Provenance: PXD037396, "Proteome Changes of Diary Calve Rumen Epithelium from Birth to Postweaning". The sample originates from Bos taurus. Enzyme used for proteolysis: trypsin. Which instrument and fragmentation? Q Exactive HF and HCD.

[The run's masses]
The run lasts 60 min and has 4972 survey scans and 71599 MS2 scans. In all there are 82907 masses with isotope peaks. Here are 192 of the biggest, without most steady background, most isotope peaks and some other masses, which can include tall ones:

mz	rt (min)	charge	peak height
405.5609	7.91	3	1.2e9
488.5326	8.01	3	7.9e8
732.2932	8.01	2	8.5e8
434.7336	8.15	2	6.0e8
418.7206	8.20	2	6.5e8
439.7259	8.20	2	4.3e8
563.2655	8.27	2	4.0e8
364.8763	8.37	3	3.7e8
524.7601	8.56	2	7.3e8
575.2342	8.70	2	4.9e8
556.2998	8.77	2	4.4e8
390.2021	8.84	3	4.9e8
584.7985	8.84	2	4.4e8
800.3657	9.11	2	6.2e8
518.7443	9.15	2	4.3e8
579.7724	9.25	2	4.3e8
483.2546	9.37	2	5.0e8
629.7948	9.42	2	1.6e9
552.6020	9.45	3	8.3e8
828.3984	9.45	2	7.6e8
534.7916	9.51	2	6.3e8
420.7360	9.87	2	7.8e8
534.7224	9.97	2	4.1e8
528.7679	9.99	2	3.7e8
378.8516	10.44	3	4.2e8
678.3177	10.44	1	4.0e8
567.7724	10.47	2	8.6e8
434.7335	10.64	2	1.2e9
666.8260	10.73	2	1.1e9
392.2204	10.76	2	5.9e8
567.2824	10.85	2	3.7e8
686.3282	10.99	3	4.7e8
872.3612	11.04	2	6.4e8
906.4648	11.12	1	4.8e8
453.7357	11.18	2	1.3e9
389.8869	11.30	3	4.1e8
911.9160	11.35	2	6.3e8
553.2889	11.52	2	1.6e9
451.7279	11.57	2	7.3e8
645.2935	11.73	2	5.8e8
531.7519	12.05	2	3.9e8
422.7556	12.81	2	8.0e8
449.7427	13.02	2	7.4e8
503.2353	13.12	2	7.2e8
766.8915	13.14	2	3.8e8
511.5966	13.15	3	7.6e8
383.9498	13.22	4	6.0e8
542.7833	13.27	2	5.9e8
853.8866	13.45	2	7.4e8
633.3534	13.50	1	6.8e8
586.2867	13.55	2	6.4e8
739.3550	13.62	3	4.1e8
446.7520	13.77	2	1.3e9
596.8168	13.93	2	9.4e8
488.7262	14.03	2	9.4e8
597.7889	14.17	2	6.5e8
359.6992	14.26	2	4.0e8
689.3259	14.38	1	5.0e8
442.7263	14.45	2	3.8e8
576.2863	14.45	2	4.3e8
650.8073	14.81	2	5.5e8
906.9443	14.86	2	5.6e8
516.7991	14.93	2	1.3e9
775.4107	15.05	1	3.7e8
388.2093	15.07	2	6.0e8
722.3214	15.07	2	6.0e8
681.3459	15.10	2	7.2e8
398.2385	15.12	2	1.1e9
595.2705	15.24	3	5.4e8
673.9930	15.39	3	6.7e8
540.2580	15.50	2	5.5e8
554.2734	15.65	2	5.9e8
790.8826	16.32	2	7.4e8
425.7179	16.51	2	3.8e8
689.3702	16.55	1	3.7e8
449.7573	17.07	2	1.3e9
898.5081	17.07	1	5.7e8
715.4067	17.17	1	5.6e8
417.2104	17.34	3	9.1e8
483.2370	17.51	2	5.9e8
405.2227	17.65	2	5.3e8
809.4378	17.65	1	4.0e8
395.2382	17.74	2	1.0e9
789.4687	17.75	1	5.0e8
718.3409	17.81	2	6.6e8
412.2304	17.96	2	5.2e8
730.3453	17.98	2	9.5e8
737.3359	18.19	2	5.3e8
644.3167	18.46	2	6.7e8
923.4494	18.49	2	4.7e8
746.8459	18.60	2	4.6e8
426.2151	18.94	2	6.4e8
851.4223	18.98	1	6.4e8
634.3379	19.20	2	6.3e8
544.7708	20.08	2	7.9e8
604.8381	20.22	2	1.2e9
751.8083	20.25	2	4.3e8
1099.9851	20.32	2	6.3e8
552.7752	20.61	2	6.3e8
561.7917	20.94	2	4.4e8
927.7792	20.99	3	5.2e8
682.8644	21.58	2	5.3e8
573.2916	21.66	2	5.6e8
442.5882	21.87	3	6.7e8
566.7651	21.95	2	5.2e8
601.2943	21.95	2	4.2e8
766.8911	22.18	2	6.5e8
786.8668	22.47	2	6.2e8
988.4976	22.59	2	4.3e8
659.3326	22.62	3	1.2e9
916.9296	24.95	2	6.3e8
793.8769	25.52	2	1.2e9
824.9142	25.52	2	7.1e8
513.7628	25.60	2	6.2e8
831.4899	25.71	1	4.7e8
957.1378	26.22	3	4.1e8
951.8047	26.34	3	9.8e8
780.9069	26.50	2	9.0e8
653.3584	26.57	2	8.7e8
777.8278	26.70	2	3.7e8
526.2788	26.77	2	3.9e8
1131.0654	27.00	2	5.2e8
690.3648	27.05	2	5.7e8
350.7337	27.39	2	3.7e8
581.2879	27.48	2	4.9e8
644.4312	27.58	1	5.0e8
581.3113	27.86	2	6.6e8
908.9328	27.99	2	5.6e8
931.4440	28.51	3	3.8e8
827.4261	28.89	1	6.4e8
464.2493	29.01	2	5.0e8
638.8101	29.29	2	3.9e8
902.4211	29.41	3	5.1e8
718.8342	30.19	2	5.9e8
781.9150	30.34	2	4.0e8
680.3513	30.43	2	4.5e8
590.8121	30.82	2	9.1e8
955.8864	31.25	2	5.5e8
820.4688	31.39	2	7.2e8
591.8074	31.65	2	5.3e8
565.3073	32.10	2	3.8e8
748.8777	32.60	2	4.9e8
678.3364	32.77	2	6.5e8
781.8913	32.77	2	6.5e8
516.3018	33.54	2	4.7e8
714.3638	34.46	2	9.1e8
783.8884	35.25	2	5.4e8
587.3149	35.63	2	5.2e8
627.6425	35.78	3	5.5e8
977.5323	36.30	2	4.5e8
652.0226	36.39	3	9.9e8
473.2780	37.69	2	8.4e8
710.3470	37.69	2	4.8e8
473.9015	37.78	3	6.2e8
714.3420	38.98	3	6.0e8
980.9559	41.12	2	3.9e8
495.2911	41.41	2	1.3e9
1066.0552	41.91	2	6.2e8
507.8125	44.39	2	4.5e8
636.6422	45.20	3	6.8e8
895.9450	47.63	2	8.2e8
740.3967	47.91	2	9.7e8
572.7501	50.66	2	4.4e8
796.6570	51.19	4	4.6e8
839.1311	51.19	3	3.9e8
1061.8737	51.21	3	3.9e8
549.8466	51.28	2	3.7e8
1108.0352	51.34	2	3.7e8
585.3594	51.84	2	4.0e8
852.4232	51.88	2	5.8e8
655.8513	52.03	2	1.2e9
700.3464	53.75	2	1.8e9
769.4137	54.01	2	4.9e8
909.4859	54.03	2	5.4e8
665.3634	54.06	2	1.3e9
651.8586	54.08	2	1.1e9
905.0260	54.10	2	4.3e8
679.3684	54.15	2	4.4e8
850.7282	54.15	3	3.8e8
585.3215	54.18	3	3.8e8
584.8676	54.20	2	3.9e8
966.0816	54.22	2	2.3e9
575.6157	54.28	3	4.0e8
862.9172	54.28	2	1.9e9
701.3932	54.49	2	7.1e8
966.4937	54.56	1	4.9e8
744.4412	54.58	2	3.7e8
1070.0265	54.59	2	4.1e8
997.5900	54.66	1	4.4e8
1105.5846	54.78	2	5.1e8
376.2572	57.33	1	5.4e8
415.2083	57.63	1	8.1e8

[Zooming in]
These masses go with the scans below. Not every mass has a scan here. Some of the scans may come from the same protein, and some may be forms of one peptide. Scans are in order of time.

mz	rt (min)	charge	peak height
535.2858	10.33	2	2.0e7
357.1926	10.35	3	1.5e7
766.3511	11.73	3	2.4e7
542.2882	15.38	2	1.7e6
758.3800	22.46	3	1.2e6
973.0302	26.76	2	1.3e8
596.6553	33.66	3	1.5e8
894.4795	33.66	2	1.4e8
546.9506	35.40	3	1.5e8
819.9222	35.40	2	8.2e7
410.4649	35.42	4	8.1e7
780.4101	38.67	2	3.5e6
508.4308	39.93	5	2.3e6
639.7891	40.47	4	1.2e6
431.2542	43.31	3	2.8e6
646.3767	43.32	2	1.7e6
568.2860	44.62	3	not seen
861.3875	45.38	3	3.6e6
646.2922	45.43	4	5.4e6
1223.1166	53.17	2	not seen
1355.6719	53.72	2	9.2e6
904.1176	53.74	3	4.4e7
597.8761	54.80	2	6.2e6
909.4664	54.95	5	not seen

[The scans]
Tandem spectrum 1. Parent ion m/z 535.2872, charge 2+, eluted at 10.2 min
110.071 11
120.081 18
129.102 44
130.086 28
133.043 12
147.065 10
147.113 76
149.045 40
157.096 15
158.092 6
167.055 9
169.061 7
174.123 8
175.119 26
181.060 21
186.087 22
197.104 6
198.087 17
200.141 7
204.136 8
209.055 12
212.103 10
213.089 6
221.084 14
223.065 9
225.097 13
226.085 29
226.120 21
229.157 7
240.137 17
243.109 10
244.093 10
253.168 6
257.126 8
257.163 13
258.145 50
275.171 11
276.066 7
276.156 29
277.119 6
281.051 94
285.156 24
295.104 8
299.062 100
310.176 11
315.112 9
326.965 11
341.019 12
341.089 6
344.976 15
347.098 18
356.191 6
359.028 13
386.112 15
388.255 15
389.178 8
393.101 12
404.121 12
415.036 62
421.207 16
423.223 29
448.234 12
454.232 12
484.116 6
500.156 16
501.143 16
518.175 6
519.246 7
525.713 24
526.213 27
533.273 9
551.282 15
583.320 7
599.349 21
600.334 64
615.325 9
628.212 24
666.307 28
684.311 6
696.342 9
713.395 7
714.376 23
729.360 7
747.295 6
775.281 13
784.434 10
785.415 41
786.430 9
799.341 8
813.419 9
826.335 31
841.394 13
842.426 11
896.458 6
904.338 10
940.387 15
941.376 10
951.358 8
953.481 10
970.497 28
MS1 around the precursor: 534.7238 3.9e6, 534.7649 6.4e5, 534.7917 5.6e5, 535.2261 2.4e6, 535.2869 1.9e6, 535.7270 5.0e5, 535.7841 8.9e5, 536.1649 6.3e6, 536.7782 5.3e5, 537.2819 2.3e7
Matches: {"VGQANPN(+0.98)LQK": "probable, 85%", "VGQAN(+0.98)PNLQK": "unlikely, 15%"}
Protein: Carbonic anhydrase 1 (CA1, Q1LZA1)
Labelled peaks under the best match: 147.11 y1; 275.17 y2; 388.26 y3; 600.33 y5; 714.38 y6; 785.42 y7; 970.50 y9; 157.10 b2; 285.16 b3; 356.19 b4; 130.09 y1-NH3; 258.15 y2-NH3; 129.10 a2; 257.16 a3; 257.13 int(GQA); 454.23 int(PN(+0.98)LQ)

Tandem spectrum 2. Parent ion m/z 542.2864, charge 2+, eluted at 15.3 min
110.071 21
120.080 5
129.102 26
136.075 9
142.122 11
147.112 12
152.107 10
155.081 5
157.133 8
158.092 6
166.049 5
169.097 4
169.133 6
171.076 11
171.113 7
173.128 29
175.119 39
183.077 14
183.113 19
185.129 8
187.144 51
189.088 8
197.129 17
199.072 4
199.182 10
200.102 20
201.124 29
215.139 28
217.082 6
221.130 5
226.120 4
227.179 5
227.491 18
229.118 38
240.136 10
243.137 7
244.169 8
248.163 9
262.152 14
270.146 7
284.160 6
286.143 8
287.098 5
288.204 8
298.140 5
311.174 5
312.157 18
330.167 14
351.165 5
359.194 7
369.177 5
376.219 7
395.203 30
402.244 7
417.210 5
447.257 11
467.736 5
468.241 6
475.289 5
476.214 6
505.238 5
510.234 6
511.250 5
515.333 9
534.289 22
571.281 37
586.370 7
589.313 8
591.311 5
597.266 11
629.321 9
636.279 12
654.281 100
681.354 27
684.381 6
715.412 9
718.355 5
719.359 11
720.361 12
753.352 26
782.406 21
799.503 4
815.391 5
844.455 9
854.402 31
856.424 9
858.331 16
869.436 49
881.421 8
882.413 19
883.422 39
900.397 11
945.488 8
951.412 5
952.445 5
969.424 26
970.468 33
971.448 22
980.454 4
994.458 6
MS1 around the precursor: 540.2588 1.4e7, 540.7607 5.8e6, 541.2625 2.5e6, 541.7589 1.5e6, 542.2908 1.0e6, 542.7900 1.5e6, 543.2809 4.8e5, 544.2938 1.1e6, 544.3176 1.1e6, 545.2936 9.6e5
Matches: {"LTSTFSAQTK": "confident, 99%"}
Protein: Diaphanous related formin 1 (DIAPH1, A0ABI0NVG4)
Labelled peaks: 147.11 y1; 248.16 y2; 376.22 y3; 447.26 y4; 534.29 y5; 681.35 y6; 782.41 y7; 869.44 y8; 215.14 b2; 129.10 y1-H2O; 359.19 y3-NH3; 197.13 b2-H2O; 284.16 b3-H2O; 187.14 a2; 120.08 imm(F)

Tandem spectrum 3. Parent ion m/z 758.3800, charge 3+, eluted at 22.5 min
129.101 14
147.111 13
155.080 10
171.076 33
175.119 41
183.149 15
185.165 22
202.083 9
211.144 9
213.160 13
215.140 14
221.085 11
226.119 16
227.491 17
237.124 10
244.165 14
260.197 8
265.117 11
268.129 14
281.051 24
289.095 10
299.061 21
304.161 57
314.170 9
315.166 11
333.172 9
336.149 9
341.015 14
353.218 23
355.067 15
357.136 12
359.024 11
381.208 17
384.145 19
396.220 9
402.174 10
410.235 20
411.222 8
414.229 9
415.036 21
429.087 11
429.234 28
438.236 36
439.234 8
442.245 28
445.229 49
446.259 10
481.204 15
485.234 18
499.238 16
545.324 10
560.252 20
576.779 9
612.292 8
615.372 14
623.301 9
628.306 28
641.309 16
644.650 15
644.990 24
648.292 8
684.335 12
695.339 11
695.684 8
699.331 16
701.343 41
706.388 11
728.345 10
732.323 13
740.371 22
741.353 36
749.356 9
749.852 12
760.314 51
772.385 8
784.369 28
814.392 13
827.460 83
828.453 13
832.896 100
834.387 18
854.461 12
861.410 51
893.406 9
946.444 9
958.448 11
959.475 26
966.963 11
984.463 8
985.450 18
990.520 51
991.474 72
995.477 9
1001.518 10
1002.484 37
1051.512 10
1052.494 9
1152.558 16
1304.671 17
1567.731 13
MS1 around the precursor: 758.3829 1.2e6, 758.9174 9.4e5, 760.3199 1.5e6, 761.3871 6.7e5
Matches: unidentified

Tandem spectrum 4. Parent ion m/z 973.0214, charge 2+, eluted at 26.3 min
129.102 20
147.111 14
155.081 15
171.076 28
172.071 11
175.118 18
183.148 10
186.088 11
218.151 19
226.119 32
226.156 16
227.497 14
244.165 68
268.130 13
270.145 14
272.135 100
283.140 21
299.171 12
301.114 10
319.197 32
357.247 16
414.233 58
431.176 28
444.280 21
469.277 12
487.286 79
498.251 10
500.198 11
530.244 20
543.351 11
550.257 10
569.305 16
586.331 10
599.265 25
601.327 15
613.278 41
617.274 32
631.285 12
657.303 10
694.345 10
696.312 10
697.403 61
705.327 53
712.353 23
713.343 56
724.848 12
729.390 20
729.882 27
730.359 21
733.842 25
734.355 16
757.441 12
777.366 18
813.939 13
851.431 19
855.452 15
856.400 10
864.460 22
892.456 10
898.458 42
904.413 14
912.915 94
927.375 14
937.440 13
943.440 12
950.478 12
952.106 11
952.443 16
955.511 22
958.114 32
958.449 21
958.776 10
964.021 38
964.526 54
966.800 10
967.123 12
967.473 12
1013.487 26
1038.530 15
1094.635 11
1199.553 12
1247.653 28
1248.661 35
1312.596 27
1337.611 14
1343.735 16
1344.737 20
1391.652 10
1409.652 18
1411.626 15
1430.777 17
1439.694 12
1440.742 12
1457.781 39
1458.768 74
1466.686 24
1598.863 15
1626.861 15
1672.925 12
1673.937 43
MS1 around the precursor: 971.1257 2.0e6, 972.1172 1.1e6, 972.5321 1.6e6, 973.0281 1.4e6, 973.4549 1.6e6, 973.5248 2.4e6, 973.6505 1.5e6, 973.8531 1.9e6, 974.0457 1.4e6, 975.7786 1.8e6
Matches: {"RDPSLKPLSVSYN(+0.98)PATAK": "likely, 75%", "other": "unlikely, 25%"}
Protein: Carbonic anhydrase 1 (CA1, Q1LZA1), if the peptide is right
Labelled peaks: 147.11 y1; 218.15 y2; 319.20 y3; 487.29 y5; 1038.53 y10; 1248.66 y12; 1673.94 y16; 272.14 b2; 569.31 b5; 697.40 b6; 1343.74 b12; 1458.77 b13; 729.88 b13^2; 1626.86 b15; 813.94 b15^2; 864.46 b16^2; 129.10 y1-H2O; 469.28 y5-H2O; 1440.74 b13-H2O; 855.45 b16-H2O^2; 1430.78 a13; 1598.86 a15; 964.02 prec-H2O^2; 964.53 prec-NH3^2; 270.15 int(PAT); 1344.74 b12 isotope

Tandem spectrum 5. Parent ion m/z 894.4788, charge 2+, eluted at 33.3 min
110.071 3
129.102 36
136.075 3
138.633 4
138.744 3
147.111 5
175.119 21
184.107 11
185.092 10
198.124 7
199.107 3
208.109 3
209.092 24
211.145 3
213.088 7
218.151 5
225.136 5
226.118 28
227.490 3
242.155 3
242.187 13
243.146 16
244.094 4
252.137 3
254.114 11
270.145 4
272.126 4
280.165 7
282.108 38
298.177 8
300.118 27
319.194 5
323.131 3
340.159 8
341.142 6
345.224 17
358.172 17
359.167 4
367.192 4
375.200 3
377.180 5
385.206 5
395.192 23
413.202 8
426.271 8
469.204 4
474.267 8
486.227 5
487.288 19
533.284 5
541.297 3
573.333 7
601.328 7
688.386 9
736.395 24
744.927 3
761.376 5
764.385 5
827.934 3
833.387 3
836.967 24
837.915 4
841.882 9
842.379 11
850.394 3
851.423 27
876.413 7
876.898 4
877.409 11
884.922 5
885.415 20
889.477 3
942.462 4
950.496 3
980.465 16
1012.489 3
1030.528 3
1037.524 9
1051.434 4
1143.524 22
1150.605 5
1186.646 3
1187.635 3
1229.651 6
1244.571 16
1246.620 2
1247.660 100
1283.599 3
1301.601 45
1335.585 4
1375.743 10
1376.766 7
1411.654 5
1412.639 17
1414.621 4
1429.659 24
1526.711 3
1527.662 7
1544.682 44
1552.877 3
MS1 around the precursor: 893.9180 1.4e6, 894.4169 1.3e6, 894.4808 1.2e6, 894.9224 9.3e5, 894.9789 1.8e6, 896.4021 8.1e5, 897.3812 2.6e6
Matches: {"DPSLKPLSVSYNPATAK": "confident, 99%"}
Protein: Carbonic anhydrase 1 (CA1, Q1LZA1)
Labelled peaks: 147.11 y1; 218.15 y2; 319.19 y3; 487.29 y5; 601.33 y6; 764.39 y7; 851.42 y8; 950.50 y9; 1037.52 y10; 1150.61 y11; 1247.66 y12; 1375.74 y13; 688.39 y13^2; 744.93 y14^2; 836.97 y16^2; 213.09 b2; 300.12 b3; 413.20 b4; 541.30 b5; 1187.64 b11; 129.10 y1-H2O; 1229.65 y12-H2O; 282.11 b3-H2O; 395.19 b4-H2O; 185.09 a2; 272.13 a3; 385.21 a4; 270.15 int(PAT); 280.17 int(PSL-H2O); 298.18 int(PSL); 426.27 int(PSLK); 136.08 imm(Y)
Probably mixed in: NKDQGTYEDYVEGLR, 2+, precursor 893.92. Ions: 175.12 y1; 243.15 b2; 345.22 y3; 358.17 b3; 474.27 y4; 486.23 b4; 573.33 y5; 736.40 y6; 980.47 y8; 1051.43 b9; 1143.52 y9; 1244.57 y10; 1301.60 y11; 1429.66 y12; 1544.68 y13

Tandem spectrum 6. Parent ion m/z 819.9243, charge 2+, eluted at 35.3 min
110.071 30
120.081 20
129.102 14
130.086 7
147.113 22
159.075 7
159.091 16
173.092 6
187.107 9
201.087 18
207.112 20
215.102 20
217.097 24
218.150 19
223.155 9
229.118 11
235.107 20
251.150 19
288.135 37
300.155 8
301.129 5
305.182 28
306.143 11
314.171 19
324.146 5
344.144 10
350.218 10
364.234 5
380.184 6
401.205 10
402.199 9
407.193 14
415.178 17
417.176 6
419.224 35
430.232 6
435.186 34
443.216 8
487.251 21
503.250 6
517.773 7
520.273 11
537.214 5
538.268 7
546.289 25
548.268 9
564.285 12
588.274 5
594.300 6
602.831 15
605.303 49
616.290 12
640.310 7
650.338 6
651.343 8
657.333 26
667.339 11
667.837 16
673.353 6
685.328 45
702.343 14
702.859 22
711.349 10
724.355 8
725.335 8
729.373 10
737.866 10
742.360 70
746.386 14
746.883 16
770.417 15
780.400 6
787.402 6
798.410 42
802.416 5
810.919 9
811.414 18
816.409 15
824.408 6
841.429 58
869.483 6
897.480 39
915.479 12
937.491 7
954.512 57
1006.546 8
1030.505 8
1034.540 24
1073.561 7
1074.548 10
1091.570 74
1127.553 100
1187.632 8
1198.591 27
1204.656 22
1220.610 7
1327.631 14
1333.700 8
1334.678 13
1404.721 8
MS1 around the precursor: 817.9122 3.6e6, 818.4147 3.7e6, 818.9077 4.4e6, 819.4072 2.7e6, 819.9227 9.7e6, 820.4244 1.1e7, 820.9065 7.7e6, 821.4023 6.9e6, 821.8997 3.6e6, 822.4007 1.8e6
Matches: {"FSAELHLVHWNSAK": "confident, 99%"}
Protein: Carbonic anhydrase 1 (CA1, Q1LZA1)
Labelled peaks: 147.11 y1; 218.15 y2; 305.18 y3; 419.22 y4; 605.30 y5; 742.36 y6; 841.43 y7; 954.51 y8; 1091.57 y9; 546.29 y9^2; 1204.66 y10; 602.83 y10^2; 1333.70 y11; 746.39 y13^2; 235.11 b2; 306.14 b3; 435.19 b4; 548.27 b5; 685.33 b6; 798.41 b7; 897.48 b8; 1034.54 b9; 517.77 b9^2; 1220.61 b10; 667.84 b11^2; 711.35 b12^2; 129.10 y1-H2O; 130.09 y1-NH3; 402.20 y4-NH3; 588.27 y5-NH3; 724.36 y6-H2O; 725.34 y6-NH3; 824.41 y7-NH3; 937.49 y8-NH3; 1073.56 y9-H2O; 1074.55 y9-NH3; 1187.63 y10-NH3; 217.10 b2-H2O; 288.14 b3-H2O; 417.18 b4-H2O; 780.40 b7-H2O; 702.34 b12-H2O^2; 737.87 b13-H2O^2; 207.11 a2; 407.19 a4; 520.27 a5; 657.33 a6; 770.42 a7; 869.48 a8; 1006.55 a9; 810.92 prec-H2O^2; 811.41 prec-NH3^2; 159.08 int(SA); 173.09 int(AE-CO); 201.09 int(AE); 223.16 int(LH-CO); 251.15 int(LH); 301.13 int(WN); 314.17 int(AEL); 324.15 int(HW); 350.22 int(HLV); 364.23 int(LHL); 110.07 imm(H); 120.08 imm(F); 159.09 imm(W); 746.88 y13^2 isotope

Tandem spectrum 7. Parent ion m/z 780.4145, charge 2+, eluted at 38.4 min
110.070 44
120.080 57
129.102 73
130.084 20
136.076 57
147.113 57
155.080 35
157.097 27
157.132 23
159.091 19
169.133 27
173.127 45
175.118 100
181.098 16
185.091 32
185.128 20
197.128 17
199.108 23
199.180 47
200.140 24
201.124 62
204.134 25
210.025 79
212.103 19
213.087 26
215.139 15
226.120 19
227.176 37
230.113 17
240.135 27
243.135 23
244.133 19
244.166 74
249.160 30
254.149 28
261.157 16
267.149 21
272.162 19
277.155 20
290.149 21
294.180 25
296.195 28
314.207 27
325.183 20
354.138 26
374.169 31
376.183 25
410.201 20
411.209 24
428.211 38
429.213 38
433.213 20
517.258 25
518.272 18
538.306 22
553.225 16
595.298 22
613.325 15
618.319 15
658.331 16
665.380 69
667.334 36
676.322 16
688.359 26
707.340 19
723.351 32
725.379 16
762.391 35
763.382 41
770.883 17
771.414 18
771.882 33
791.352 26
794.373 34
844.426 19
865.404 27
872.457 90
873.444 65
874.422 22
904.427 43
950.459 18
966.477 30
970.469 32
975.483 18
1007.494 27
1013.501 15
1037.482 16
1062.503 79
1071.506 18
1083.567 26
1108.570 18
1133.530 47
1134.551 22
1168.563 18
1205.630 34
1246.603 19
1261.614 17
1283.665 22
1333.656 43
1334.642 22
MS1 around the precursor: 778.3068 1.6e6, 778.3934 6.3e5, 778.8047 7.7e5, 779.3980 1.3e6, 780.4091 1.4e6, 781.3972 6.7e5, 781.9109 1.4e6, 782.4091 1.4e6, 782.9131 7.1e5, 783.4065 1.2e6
Matches: {"LLSLASALDDNKDGK": "confident, 99%"}
Protein: Mitochondrial proton/calcium exchanger protein (LETM1, Q0VCA3)
Labelled peaks: 147.11 y1; 204.13 y2; 676.32 y6; 791.35 y7; 904.43 y8; 975.48 y9; 1062.50 y10; 1133.53 y11; 1246.60 y12; 1333.66 y13; 667.33 y13^2; 227.18 b2; 314.21 b3; 129.10 y1-H2O; 130.08 y1-NH3; 658.33 y13-H2O^2; 296.20 b3-H2O; 199.18 a2; 771.41 prec-H2O^2

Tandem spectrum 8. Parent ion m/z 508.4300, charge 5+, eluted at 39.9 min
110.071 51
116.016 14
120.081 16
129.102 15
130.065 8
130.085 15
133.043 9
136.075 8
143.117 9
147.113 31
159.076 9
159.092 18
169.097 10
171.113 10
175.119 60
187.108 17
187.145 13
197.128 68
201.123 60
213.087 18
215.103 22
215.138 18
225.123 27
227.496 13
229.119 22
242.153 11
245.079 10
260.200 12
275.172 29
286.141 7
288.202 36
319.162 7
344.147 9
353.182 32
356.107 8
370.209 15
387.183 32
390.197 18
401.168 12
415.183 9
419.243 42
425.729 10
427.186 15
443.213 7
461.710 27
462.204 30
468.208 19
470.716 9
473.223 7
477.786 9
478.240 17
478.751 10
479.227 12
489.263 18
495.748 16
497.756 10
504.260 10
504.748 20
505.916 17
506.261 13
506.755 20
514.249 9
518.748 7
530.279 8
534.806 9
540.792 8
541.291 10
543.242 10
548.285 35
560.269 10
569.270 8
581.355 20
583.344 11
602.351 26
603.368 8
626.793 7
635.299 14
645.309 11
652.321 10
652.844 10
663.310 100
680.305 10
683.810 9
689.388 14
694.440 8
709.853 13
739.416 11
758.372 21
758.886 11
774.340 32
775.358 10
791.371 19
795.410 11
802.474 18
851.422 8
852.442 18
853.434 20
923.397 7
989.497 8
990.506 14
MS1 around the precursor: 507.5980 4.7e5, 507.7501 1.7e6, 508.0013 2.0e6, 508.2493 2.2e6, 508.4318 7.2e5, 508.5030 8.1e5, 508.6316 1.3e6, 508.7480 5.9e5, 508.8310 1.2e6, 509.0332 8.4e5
Matches: {"QFHFHWGITDD(-18.01)C(+57.02)GSEHLVDGAK": "unlikely, 30%", "QFHFHWGIT(-18.01)DDC(+57.02)GSEHLVDGAK": "unlikely, 25%", "QFHFHWGITD(-18.01)DC(+57.02)GSEHLVDGAK": "unlikely, 10%", "QFHFHWGITDDC(+57.02)GSE(-18.01)HLVDGAK": "unlikely, 10%", "other": "unlikely, 25%"}
Protein: Carbonic anhydrase 1 (CA1, Q1LZA1), if the peptide is right
Labelled peaks under the best match: 147.11 y1; 275.17 y3; 390.20 y4; 489.26 y5; 602.35 y6; 739.42 y7; 370.21 y7^2; 478.24 y9^2; 319.16 y9^3; 506.76 y10^2; 462.20 y13^3; 560.27 b4; 470.72 b7^2; 635.30 b10^2; 683.81 b11^2; 774.34 b20^3; 129.10 y1-H2O; 130.09 y1-NH3; 201.12 y2-NH3; 851.42 y8-NH3; 425.73 y8-H2O^2; 497.76 y10-H2O^2; 543.24 b4-NH3; 680.31 b5-NH3; 923.40 b7-NH3; 461.71 b7-H2O^2; 518.75 b8-NH3^2; 569.27 b9-NH3^2; 427.19 int(ITDD(-18.01)); 110.07 imm(H); 120.08 imm(F); 133.04 imm(C(cam)); 159.09 imm(W)

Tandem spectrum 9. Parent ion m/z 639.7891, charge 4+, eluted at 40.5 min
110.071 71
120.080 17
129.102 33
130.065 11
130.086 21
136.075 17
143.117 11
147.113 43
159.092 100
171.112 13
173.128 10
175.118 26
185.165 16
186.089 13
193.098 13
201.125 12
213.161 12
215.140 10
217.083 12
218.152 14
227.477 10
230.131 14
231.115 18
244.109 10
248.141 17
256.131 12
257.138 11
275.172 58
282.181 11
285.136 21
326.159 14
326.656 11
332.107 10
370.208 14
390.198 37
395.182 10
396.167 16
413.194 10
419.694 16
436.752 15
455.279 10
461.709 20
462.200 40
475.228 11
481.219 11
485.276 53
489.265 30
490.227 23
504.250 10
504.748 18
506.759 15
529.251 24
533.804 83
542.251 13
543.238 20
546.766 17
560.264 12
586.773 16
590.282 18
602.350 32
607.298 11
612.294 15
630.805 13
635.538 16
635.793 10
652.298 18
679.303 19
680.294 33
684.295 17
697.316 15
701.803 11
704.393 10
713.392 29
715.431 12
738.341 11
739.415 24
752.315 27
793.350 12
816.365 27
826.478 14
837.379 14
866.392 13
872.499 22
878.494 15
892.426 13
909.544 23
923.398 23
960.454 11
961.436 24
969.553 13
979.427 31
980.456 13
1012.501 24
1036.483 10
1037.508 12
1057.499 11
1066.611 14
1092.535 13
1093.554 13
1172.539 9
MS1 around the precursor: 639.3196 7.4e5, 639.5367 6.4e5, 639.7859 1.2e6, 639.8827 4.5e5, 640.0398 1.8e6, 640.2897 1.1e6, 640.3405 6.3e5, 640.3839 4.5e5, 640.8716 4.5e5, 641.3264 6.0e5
Matches: {"QFHFHWGITDDC(+57.02)GSEHLVDGAK": "confident, 99%"}
Protein: Carbonic anhydrase 1 (CA1, Q1LZA1)
Labelled peaks: 147.11 y1; 218.15 y2; 275.17 y3; 390.20 y4; 489.27 y5; 602.35 y6; 739.42 y7; 370.21 y7^2; 1012.50 y10; 506.76 y10^2; 1172.54 y11; 586.77 y11^2; 701.80 y13^2; 752.32 y14^2; 837.38 y16^2; 413.19 b3; 560.26 b4; 697.32 b5; 462.20 b11^3; 129.10 y1-H2O; 130.09 y1-NH3; 201.13 y2-NH3; 395.18 b3-H2O; 396.17 b3-NH3; 542.25 b4-H2O; 543.24 b4-NH3; 679.30 b5-H2O; 680.29 b5-NH3; 923.40 b7-NH3; 461.71 b7-H2O^2; 1036.48 b8-NH3; 684.30 b11-NH3^2; 248.14 a2; 635.54 prec-NH3^4; 143.12 int(GI-CO); 171.11 int(GI); 185.17 int(LV-CO); 213.16 int(LV); 215.14 int(IT); 217.08 int(TD); 244.11 int(WG); 257.14 int(FH-CO); 285.14 int(FH); 332.11 int(TDD); 110.07 imm(H); 120.08 imm(F); 159.09 imm(W); 635.79 prec-NH3^4 isotope

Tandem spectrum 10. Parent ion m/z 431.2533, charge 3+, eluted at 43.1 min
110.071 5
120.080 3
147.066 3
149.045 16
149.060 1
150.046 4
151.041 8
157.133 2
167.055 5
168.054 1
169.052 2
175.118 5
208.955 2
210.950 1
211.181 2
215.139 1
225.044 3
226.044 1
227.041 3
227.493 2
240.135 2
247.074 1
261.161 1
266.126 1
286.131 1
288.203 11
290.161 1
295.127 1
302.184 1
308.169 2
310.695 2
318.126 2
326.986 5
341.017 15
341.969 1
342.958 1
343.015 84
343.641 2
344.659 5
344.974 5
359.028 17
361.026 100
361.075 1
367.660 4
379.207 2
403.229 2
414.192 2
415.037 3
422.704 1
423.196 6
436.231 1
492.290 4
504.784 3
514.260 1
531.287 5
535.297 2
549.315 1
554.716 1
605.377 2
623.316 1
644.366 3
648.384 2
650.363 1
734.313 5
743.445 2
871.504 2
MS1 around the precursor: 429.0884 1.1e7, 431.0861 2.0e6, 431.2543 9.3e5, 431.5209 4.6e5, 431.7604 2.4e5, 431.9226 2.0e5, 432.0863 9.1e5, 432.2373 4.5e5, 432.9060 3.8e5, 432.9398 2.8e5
Matches: {"LGLHQVLQDLR": "probable, 90%"}
Protein: Diaphanous related formin 1 (DIAPH1, A0ABI0NVG4)
Labelled peaks: 175.12 y1; 288.20 y2; 403.23 y3; 531.29 y4; 644.37 y5; 743.45 y6; 871.50 y7; 504.78 y8^2; 549.32 b5; 648.38 b6; 514.26 y4-NH3; 110.07 imm(H)

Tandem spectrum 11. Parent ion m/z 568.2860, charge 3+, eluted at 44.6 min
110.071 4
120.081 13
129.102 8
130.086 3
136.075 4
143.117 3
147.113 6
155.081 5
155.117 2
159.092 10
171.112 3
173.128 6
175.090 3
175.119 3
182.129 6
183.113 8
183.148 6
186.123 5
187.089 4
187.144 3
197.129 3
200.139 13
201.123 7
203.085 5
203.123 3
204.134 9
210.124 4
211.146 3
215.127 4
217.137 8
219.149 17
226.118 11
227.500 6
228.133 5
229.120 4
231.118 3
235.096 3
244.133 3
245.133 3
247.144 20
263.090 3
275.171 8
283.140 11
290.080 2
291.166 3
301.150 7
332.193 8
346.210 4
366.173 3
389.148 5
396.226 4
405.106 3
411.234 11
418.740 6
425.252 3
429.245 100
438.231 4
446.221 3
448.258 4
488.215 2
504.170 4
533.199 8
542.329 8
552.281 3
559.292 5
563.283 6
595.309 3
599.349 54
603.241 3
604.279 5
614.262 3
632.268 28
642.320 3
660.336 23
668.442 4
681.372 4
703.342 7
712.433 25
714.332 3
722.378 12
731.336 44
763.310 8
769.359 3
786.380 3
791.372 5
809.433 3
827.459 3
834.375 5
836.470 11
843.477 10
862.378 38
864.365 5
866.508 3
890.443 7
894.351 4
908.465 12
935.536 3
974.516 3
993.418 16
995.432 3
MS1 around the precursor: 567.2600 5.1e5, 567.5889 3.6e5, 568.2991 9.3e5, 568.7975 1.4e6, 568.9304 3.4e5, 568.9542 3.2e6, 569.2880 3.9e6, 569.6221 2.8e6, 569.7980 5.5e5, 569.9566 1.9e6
Matches: no peptide assigned

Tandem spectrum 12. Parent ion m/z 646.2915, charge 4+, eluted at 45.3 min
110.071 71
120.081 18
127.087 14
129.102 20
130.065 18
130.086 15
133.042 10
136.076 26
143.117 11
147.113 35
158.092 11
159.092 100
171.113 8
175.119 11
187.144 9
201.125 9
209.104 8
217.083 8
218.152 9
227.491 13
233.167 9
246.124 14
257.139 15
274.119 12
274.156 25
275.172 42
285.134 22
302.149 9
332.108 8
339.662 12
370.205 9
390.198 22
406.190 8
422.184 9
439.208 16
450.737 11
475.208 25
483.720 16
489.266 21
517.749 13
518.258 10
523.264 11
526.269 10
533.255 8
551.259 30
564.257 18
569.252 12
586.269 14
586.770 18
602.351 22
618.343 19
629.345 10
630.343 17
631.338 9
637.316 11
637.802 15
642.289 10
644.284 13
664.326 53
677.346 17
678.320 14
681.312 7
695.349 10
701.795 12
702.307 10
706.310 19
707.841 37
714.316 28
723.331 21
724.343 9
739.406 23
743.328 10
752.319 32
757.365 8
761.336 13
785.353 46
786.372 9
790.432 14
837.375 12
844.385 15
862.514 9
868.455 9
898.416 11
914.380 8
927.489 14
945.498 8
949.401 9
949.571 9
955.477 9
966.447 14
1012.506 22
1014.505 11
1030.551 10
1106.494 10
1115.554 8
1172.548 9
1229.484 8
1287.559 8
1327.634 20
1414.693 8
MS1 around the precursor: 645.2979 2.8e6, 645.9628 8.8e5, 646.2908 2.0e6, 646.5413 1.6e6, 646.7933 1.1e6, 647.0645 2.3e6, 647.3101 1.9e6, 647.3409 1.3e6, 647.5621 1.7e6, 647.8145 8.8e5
Against scan 9, this peptide measures about 26.01 Da heavier. Shared peaks include scan 9's y7, y7^2, y10, y11, y11^2, y13^2, y14^2 and y16^2. Shifted by that mass: that scan's b3 to 439.21, b4 to 586.27, b5 to 723.33.
Matches: {"(+26.02)-QFHFHWGITDDC(+57.02)GSEHLVDGAK": "probable, 90%"}
Protein: Carbonic anhydrase 1 (CA1, Q1LZA1)
Labelled peaks: 147.11 y1; 218.15 y2; 275.17 y3; 390.20 y4; 489.27 y5; 602.35 y6; 739.41 y7; 370.21 y7^2; 868.46 y8; 955.48 y9; 1012.51 y10; 1172.55 y11; 586.77 y11^2; 1287.56 y12; 644.28 y12^2; 701.80 y13^2; 752.32 y14^2; 837.38 y16^2; 302.15 b2; 439.21 b3; 586.27 b4; 723.33 b5; 966.45 b7; 483.72 b7^2; 129.10 y1-H2O; 130.09 y1-NH3; 201.13 y2-NH3; 743.33 y14-H2O^2; 422.18 b3-NH3; 569.25 b4-NH3; 285.13 b4-NH3^2; 706.31 b5-NH3; 949.40 b7-NH3; 475.21 b7-NH3^2; 127.09 a1; 274.16 a2; 143.12 int(GI-CO); 171.11 int(GI); 217.08 int(TD); 332.11 int(TDD); 110.07 imm(H); 120.08 imm(F); 133.04 imm(C(cam)); 159.09 imm(W)

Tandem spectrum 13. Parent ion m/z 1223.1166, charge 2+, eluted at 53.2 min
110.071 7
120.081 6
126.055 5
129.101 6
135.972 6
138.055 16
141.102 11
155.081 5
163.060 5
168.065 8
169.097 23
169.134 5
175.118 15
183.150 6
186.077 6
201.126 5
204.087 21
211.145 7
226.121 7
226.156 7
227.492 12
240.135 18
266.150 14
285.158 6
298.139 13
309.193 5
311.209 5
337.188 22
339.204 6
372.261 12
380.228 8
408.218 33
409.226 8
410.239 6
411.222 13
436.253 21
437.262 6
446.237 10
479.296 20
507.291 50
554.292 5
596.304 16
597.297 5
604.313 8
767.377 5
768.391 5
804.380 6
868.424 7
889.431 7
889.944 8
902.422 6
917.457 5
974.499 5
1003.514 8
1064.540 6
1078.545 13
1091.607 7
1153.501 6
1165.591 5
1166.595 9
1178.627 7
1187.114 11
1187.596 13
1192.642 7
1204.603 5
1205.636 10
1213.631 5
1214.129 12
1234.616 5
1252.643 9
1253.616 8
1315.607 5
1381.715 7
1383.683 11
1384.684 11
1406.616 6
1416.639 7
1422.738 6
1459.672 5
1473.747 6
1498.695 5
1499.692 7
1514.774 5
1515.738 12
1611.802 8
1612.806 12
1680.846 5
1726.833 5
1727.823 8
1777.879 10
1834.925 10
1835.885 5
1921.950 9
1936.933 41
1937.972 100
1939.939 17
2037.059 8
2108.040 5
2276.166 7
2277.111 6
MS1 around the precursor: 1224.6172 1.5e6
Matches: {"IPEALSGPPSDFGLFLSDDDPKK": "probable, 90%"}
Protein: Talin 1 (TLN1, A0A3Q1MLQ7)
Labelled peaks: 372.26 y3; 804.38 y7; 917.46 y8; 1234.62 y11; 1680.85 y15; 1777.88 y16; 889.43 y16^2; 1834.93 y17; 1921.95 y18; 1166.60 y22^2; 211.15 b2; 411.22 b4; 1064.54 b11; 1381.72 b14; 129.10 y1-H2O; 183.15 a2; 1214.13 prec-H2O^2; 120.08 imm(F)

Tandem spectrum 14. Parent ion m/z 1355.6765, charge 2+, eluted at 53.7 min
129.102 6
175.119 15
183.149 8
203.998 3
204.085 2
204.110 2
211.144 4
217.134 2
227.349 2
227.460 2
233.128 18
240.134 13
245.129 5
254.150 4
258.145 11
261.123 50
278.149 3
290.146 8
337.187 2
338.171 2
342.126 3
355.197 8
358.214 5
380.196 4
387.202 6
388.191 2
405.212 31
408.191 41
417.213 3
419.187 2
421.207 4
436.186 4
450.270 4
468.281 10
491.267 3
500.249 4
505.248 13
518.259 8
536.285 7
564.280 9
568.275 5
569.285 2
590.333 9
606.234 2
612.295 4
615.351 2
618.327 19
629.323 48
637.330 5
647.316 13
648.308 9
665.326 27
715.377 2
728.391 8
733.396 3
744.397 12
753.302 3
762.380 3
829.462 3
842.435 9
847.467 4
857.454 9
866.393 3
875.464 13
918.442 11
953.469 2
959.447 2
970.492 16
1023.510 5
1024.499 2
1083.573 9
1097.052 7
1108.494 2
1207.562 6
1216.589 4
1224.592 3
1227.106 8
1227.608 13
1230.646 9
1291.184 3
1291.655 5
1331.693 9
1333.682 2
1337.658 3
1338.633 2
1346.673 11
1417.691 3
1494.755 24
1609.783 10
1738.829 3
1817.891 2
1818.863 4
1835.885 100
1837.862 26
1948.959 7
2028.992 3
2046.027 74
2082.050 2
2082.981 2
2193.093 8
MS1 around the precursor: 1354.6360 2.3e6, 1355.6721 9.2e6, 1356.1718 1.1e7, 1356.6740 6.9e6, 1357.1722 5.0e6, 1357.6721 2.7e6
Matches: {"EKPYFPIPEDYTFIQNVPLEDR": "confident, 99%"}
Protein: Heterogeneous nuclear ribonucleoprotein U (HNRNPU, A2VDN7)
Labelled peaks: 175.12 y1; 290.15 y2; 419.19 y3; 629.32 y5; 728.39 y6; 842.44 y7; 970.49 y8; 1083.57 y9; 1230.65 y10; 1331.69 y11; 1494.76 y12; 1609.78 y13; 1738.83 y14; 1835.89 y15; 918.44 y15^2; 1948.96 y16; 2046.03 y17; 1023.51 y17^2; 2193.09 y18; 1097.05 y18^2; 1227.11 y20^2; 258.15 b2; 355.20 b3; 518.26 b4; 665.33 b5; 762.38 b6; 875.46 b7; 1216.59 b10; 612.30 y5-NH3; 953.47 y8-NH3; 1818.86 y15-NH3; 2028.99 y17-NH3; 240.13 b2-H2O; 337.19 b3-H2O; 338.17 b3-NH3; 500.25 b4-H2O; 647.32 b5-H2O; 857.45 b7-H2O; 637.33 a5; 847.47 a7; 1346.67 prec-H2O^2; 183.15 int(PI-CO); 211.14 int(PI); 217.13 int(FP-CO); 233.13 int(PY-CO); 245.13 int(FP); 261.12 int(PY); 358.21 int(FPI); 408.19 int(PYF); 536.29 int(KPYF); 618.33 int(PYFPI); 715.38 int(PYFPIP); 753.30 int(PEDYTF); 1227.61 y20^2 isotope

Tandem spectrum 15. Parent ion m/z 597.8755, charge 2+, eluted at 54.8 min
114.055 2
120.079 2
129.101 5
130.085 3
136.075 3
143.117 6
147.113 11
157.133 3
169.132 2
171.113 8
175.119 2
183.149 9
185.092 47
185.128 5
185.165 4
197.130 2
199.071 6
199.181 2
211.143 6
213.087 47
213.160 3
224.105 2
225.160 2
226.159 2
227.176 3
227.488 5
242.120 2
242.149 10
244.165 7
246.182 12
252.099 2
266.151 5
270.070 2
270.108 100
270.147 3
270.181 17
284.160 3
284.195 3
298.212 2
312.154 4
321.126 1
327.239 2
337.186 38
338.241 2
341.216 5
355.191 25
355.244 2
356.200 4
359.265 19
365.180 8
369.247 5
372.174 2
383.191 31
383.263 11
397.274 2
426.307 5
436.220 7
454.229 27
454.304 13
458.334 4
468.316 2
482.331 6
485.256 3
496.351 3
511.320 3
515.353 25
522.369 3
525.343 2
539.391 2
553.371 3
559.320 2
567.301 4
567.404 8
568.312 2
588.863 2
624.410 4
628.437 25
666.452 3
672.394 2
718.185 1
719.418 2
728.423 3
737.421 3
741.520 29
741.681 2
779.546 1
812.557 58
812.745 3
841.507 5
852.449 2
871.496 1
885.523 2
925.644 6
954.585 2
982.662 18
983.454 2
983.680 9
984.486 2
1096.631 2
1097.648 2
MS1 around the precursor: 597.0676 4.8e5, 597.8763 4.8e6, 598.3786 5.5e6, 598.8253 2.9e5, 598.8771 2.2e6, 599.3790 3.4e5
Matches: {"(+26.02)-ADGLALIGVLVK": "likely, 75%", "other": "unlikely, 25%"}
Protein: Carbonic anhydrase 1 (CA1, Q1LZA1), if the peptide is right
Labelled peaks: 147.11 y1; 246.18 y2; 359.27 y3; 458.33 y4; 515.35 y5; 628.44 y6; 741.52 y7; 812.56 y8; 925.64 y9; 982.66 y10; 213.09 b2; 270.11 b3; 383.19 b4; 454.23 b5; 737.42 b8; 129.10 y1-H2O; 130.09 y1-NH3; 252.10 b3-H2O; 365.18 b4-H2O; 436.22 b5-H2O; 719.42 b8-H2O; 185.09 a2; 588.86 prec-H2O^2; 143.12 int(GL-CO); 157.13 int(LA-CO); 171.11 int(GL); 185.13 int(LA); 185.17 int(VL-CO); 199.18 int(LI-CO); 213.16 int(VL); 227.18 int(LI); 242.15 int(GLA); 270.18 int(IGV); 284.20 int(LIG); 298.21 int(LAL); 369.25 int(GVLV); 383.26 int(LIGV)

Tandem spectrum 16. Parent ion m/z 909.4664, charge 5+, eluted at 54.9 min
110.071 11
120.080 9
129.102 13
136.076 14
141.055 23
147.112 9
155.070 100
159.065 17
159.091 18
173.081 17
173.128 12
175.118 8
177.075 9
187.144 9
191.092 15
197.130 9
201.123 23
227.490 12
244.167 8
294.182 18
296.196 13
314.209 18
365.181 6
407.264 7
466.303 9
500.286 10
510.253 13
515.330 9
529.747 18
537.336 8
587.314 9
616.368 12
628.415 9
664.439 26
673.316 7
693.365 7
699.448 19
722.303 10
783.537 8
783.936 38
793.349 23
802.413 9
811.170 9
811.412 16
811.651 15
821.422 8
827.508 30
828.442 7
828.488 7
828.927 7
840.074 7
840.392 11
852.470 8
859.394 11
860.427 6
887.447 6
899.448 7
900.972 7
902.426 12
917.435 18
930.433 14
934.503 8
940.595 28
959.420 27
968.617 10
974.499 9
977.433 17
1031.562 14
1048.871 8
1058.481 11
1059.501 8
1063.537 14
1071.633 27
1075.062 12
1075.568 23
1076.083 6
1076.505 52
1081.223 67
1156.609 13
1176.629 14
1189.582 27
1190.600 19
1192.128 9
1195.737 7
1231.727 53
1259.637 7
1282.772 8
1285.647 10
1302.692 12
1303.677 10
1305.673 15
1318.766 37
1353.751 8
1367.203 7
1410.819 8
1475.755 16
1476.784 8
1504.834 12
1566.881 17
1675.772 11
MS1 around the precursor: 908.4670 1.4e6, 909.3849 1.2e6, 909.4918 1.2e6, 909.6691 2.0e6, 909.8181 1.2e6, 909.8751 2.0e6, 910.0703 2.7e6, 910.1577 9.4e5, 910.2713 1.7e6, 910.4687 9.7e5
Matches: {"APFTNFDPSVLLPPSLDYWAYSGSLTHPPLHESVTWIIFK": "probable, 90%"}
Protein: Carbonic anhydrase 1 (CA1, Q1LZA1)
Labelled peaks: 147.11 y1; 294.18 y2; 407.26 y3; 1566.88 y13; 783.94 y13^2; 852.47 y14^2; 1031.56 y18^2; 1075.06 y19^2; 1156.61 y20^2; 1192.13 y21^2; 1048.87 y27^3; 1081.22 y28^3; 793.35 b7; 977.43 b9; 1076.51 b10; 1189.58 b11; 1302.69 b12; 129.10 y1-H2O; 959.42 b9-H2O; 1058.48 b10-H2O; 1285.65 b12-NH3; 500.29 int(VTWI); 510.25 int(PPSLD); 673.32 int(PPSLDY); 110.07 imm(H); 120.08 imm(F); 136.08 imm(Y); 159.09 imm(W); 1075.57 y19^2 isotope
Probably mixed in: TLQGLEIELQSQLSMK, 2+, precursor 909.48. Ions: 693.37 y6; 821.42 y7; 934.50 y8; 1176.63 y10; 1305.67 y11

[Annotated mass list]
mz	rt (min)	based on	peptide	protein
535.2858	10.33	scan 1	VGQANPN(+0.98)LQK (site uncertain)	CA1
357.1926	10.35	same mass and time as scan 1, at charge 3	VGQANPN(+0.98)LQK (site uncertain)	CA1
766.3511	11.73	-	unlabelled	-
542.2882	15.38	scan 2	LTSTFSAQTK	DIAPH1
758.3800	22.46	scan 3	unlabelled	-
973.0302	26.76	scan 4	RDPSLKPLSVSYN(+0.98)PATAK (uncertain)	CA1, if the peptide is right
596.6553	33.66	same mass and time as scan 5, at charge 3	DPSLKPLSVSYNPATAK	CA1
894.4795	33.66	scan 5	DPSLKPLSVSYNPATAK	CA1
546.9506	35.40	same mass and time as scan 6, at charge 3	FSAELHLVHWNSAK	CA1
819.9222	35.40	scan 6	FSAELHLVHWNSAK	CA1
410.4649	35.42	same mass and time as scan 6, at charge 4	FSAELHLVHWNSAK	CA1
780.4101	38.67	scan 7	LLSLASALDDNKDGK	LETM1
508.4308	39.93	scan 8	QFHFHWGITDD(-18.01)C(+57.02)GSEHLVDGAK (only a guess)	CA1, if the peptide is right
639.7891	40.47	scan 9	QFHFHWGITDDC(+57.02)GSEHLVDGAK	CA1
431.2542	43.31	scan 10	LGLHQVLQDLR	DIAPH1
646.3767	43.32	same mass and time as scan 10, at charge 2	LGLHQVLQDLR	DIAPH1
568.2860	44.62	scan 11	unlabelled	-
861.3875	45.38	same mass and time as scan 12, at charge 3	(+26.02)-QFHFHWGITDDC(+57.02)GSEHLVDGAK	CA1
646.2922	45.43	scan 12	(+26.02)-QFHFHWGITDDC(+57.02)GSEHLVDGAK	CA1
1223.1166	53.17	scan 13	IPEALSGPPSDFGLFLSDDDPKK	TLN1
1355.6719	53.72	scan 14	EKPYFPIPEDYTFIQNVPLEDR	HNRNPU
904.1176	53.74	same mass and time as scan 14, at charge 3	EKPYFPIPEDYTFIQNVPLEDR	HNRNPU
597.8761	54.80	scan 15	(+26.02)-ADGLALIGVLVK (uncertain)	CA1, if the peptide is right
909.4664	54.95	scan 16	APFTNFDPSVLLPPSLDYWAYSGSLTHPPLHESVTWIIFK	CA1

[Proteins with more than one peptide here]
- Scans 1, 5, 6, 9, 12 and 16: 5 peptides of Carbonic anhydrase 1 (CA1, Q1LZA1). These scans cover residues 42-58, 93-128, 151-160 and 175-214 of its 261 residues. Scans 4, 8 and 15 may belong here too.
- Scans 2 and 10: 2 peptides of Diaphanous related formin 1 (DIAPH1, A0ABI0NVG4). These scans cover residues 341-351 and 792-801 of its 837 residues.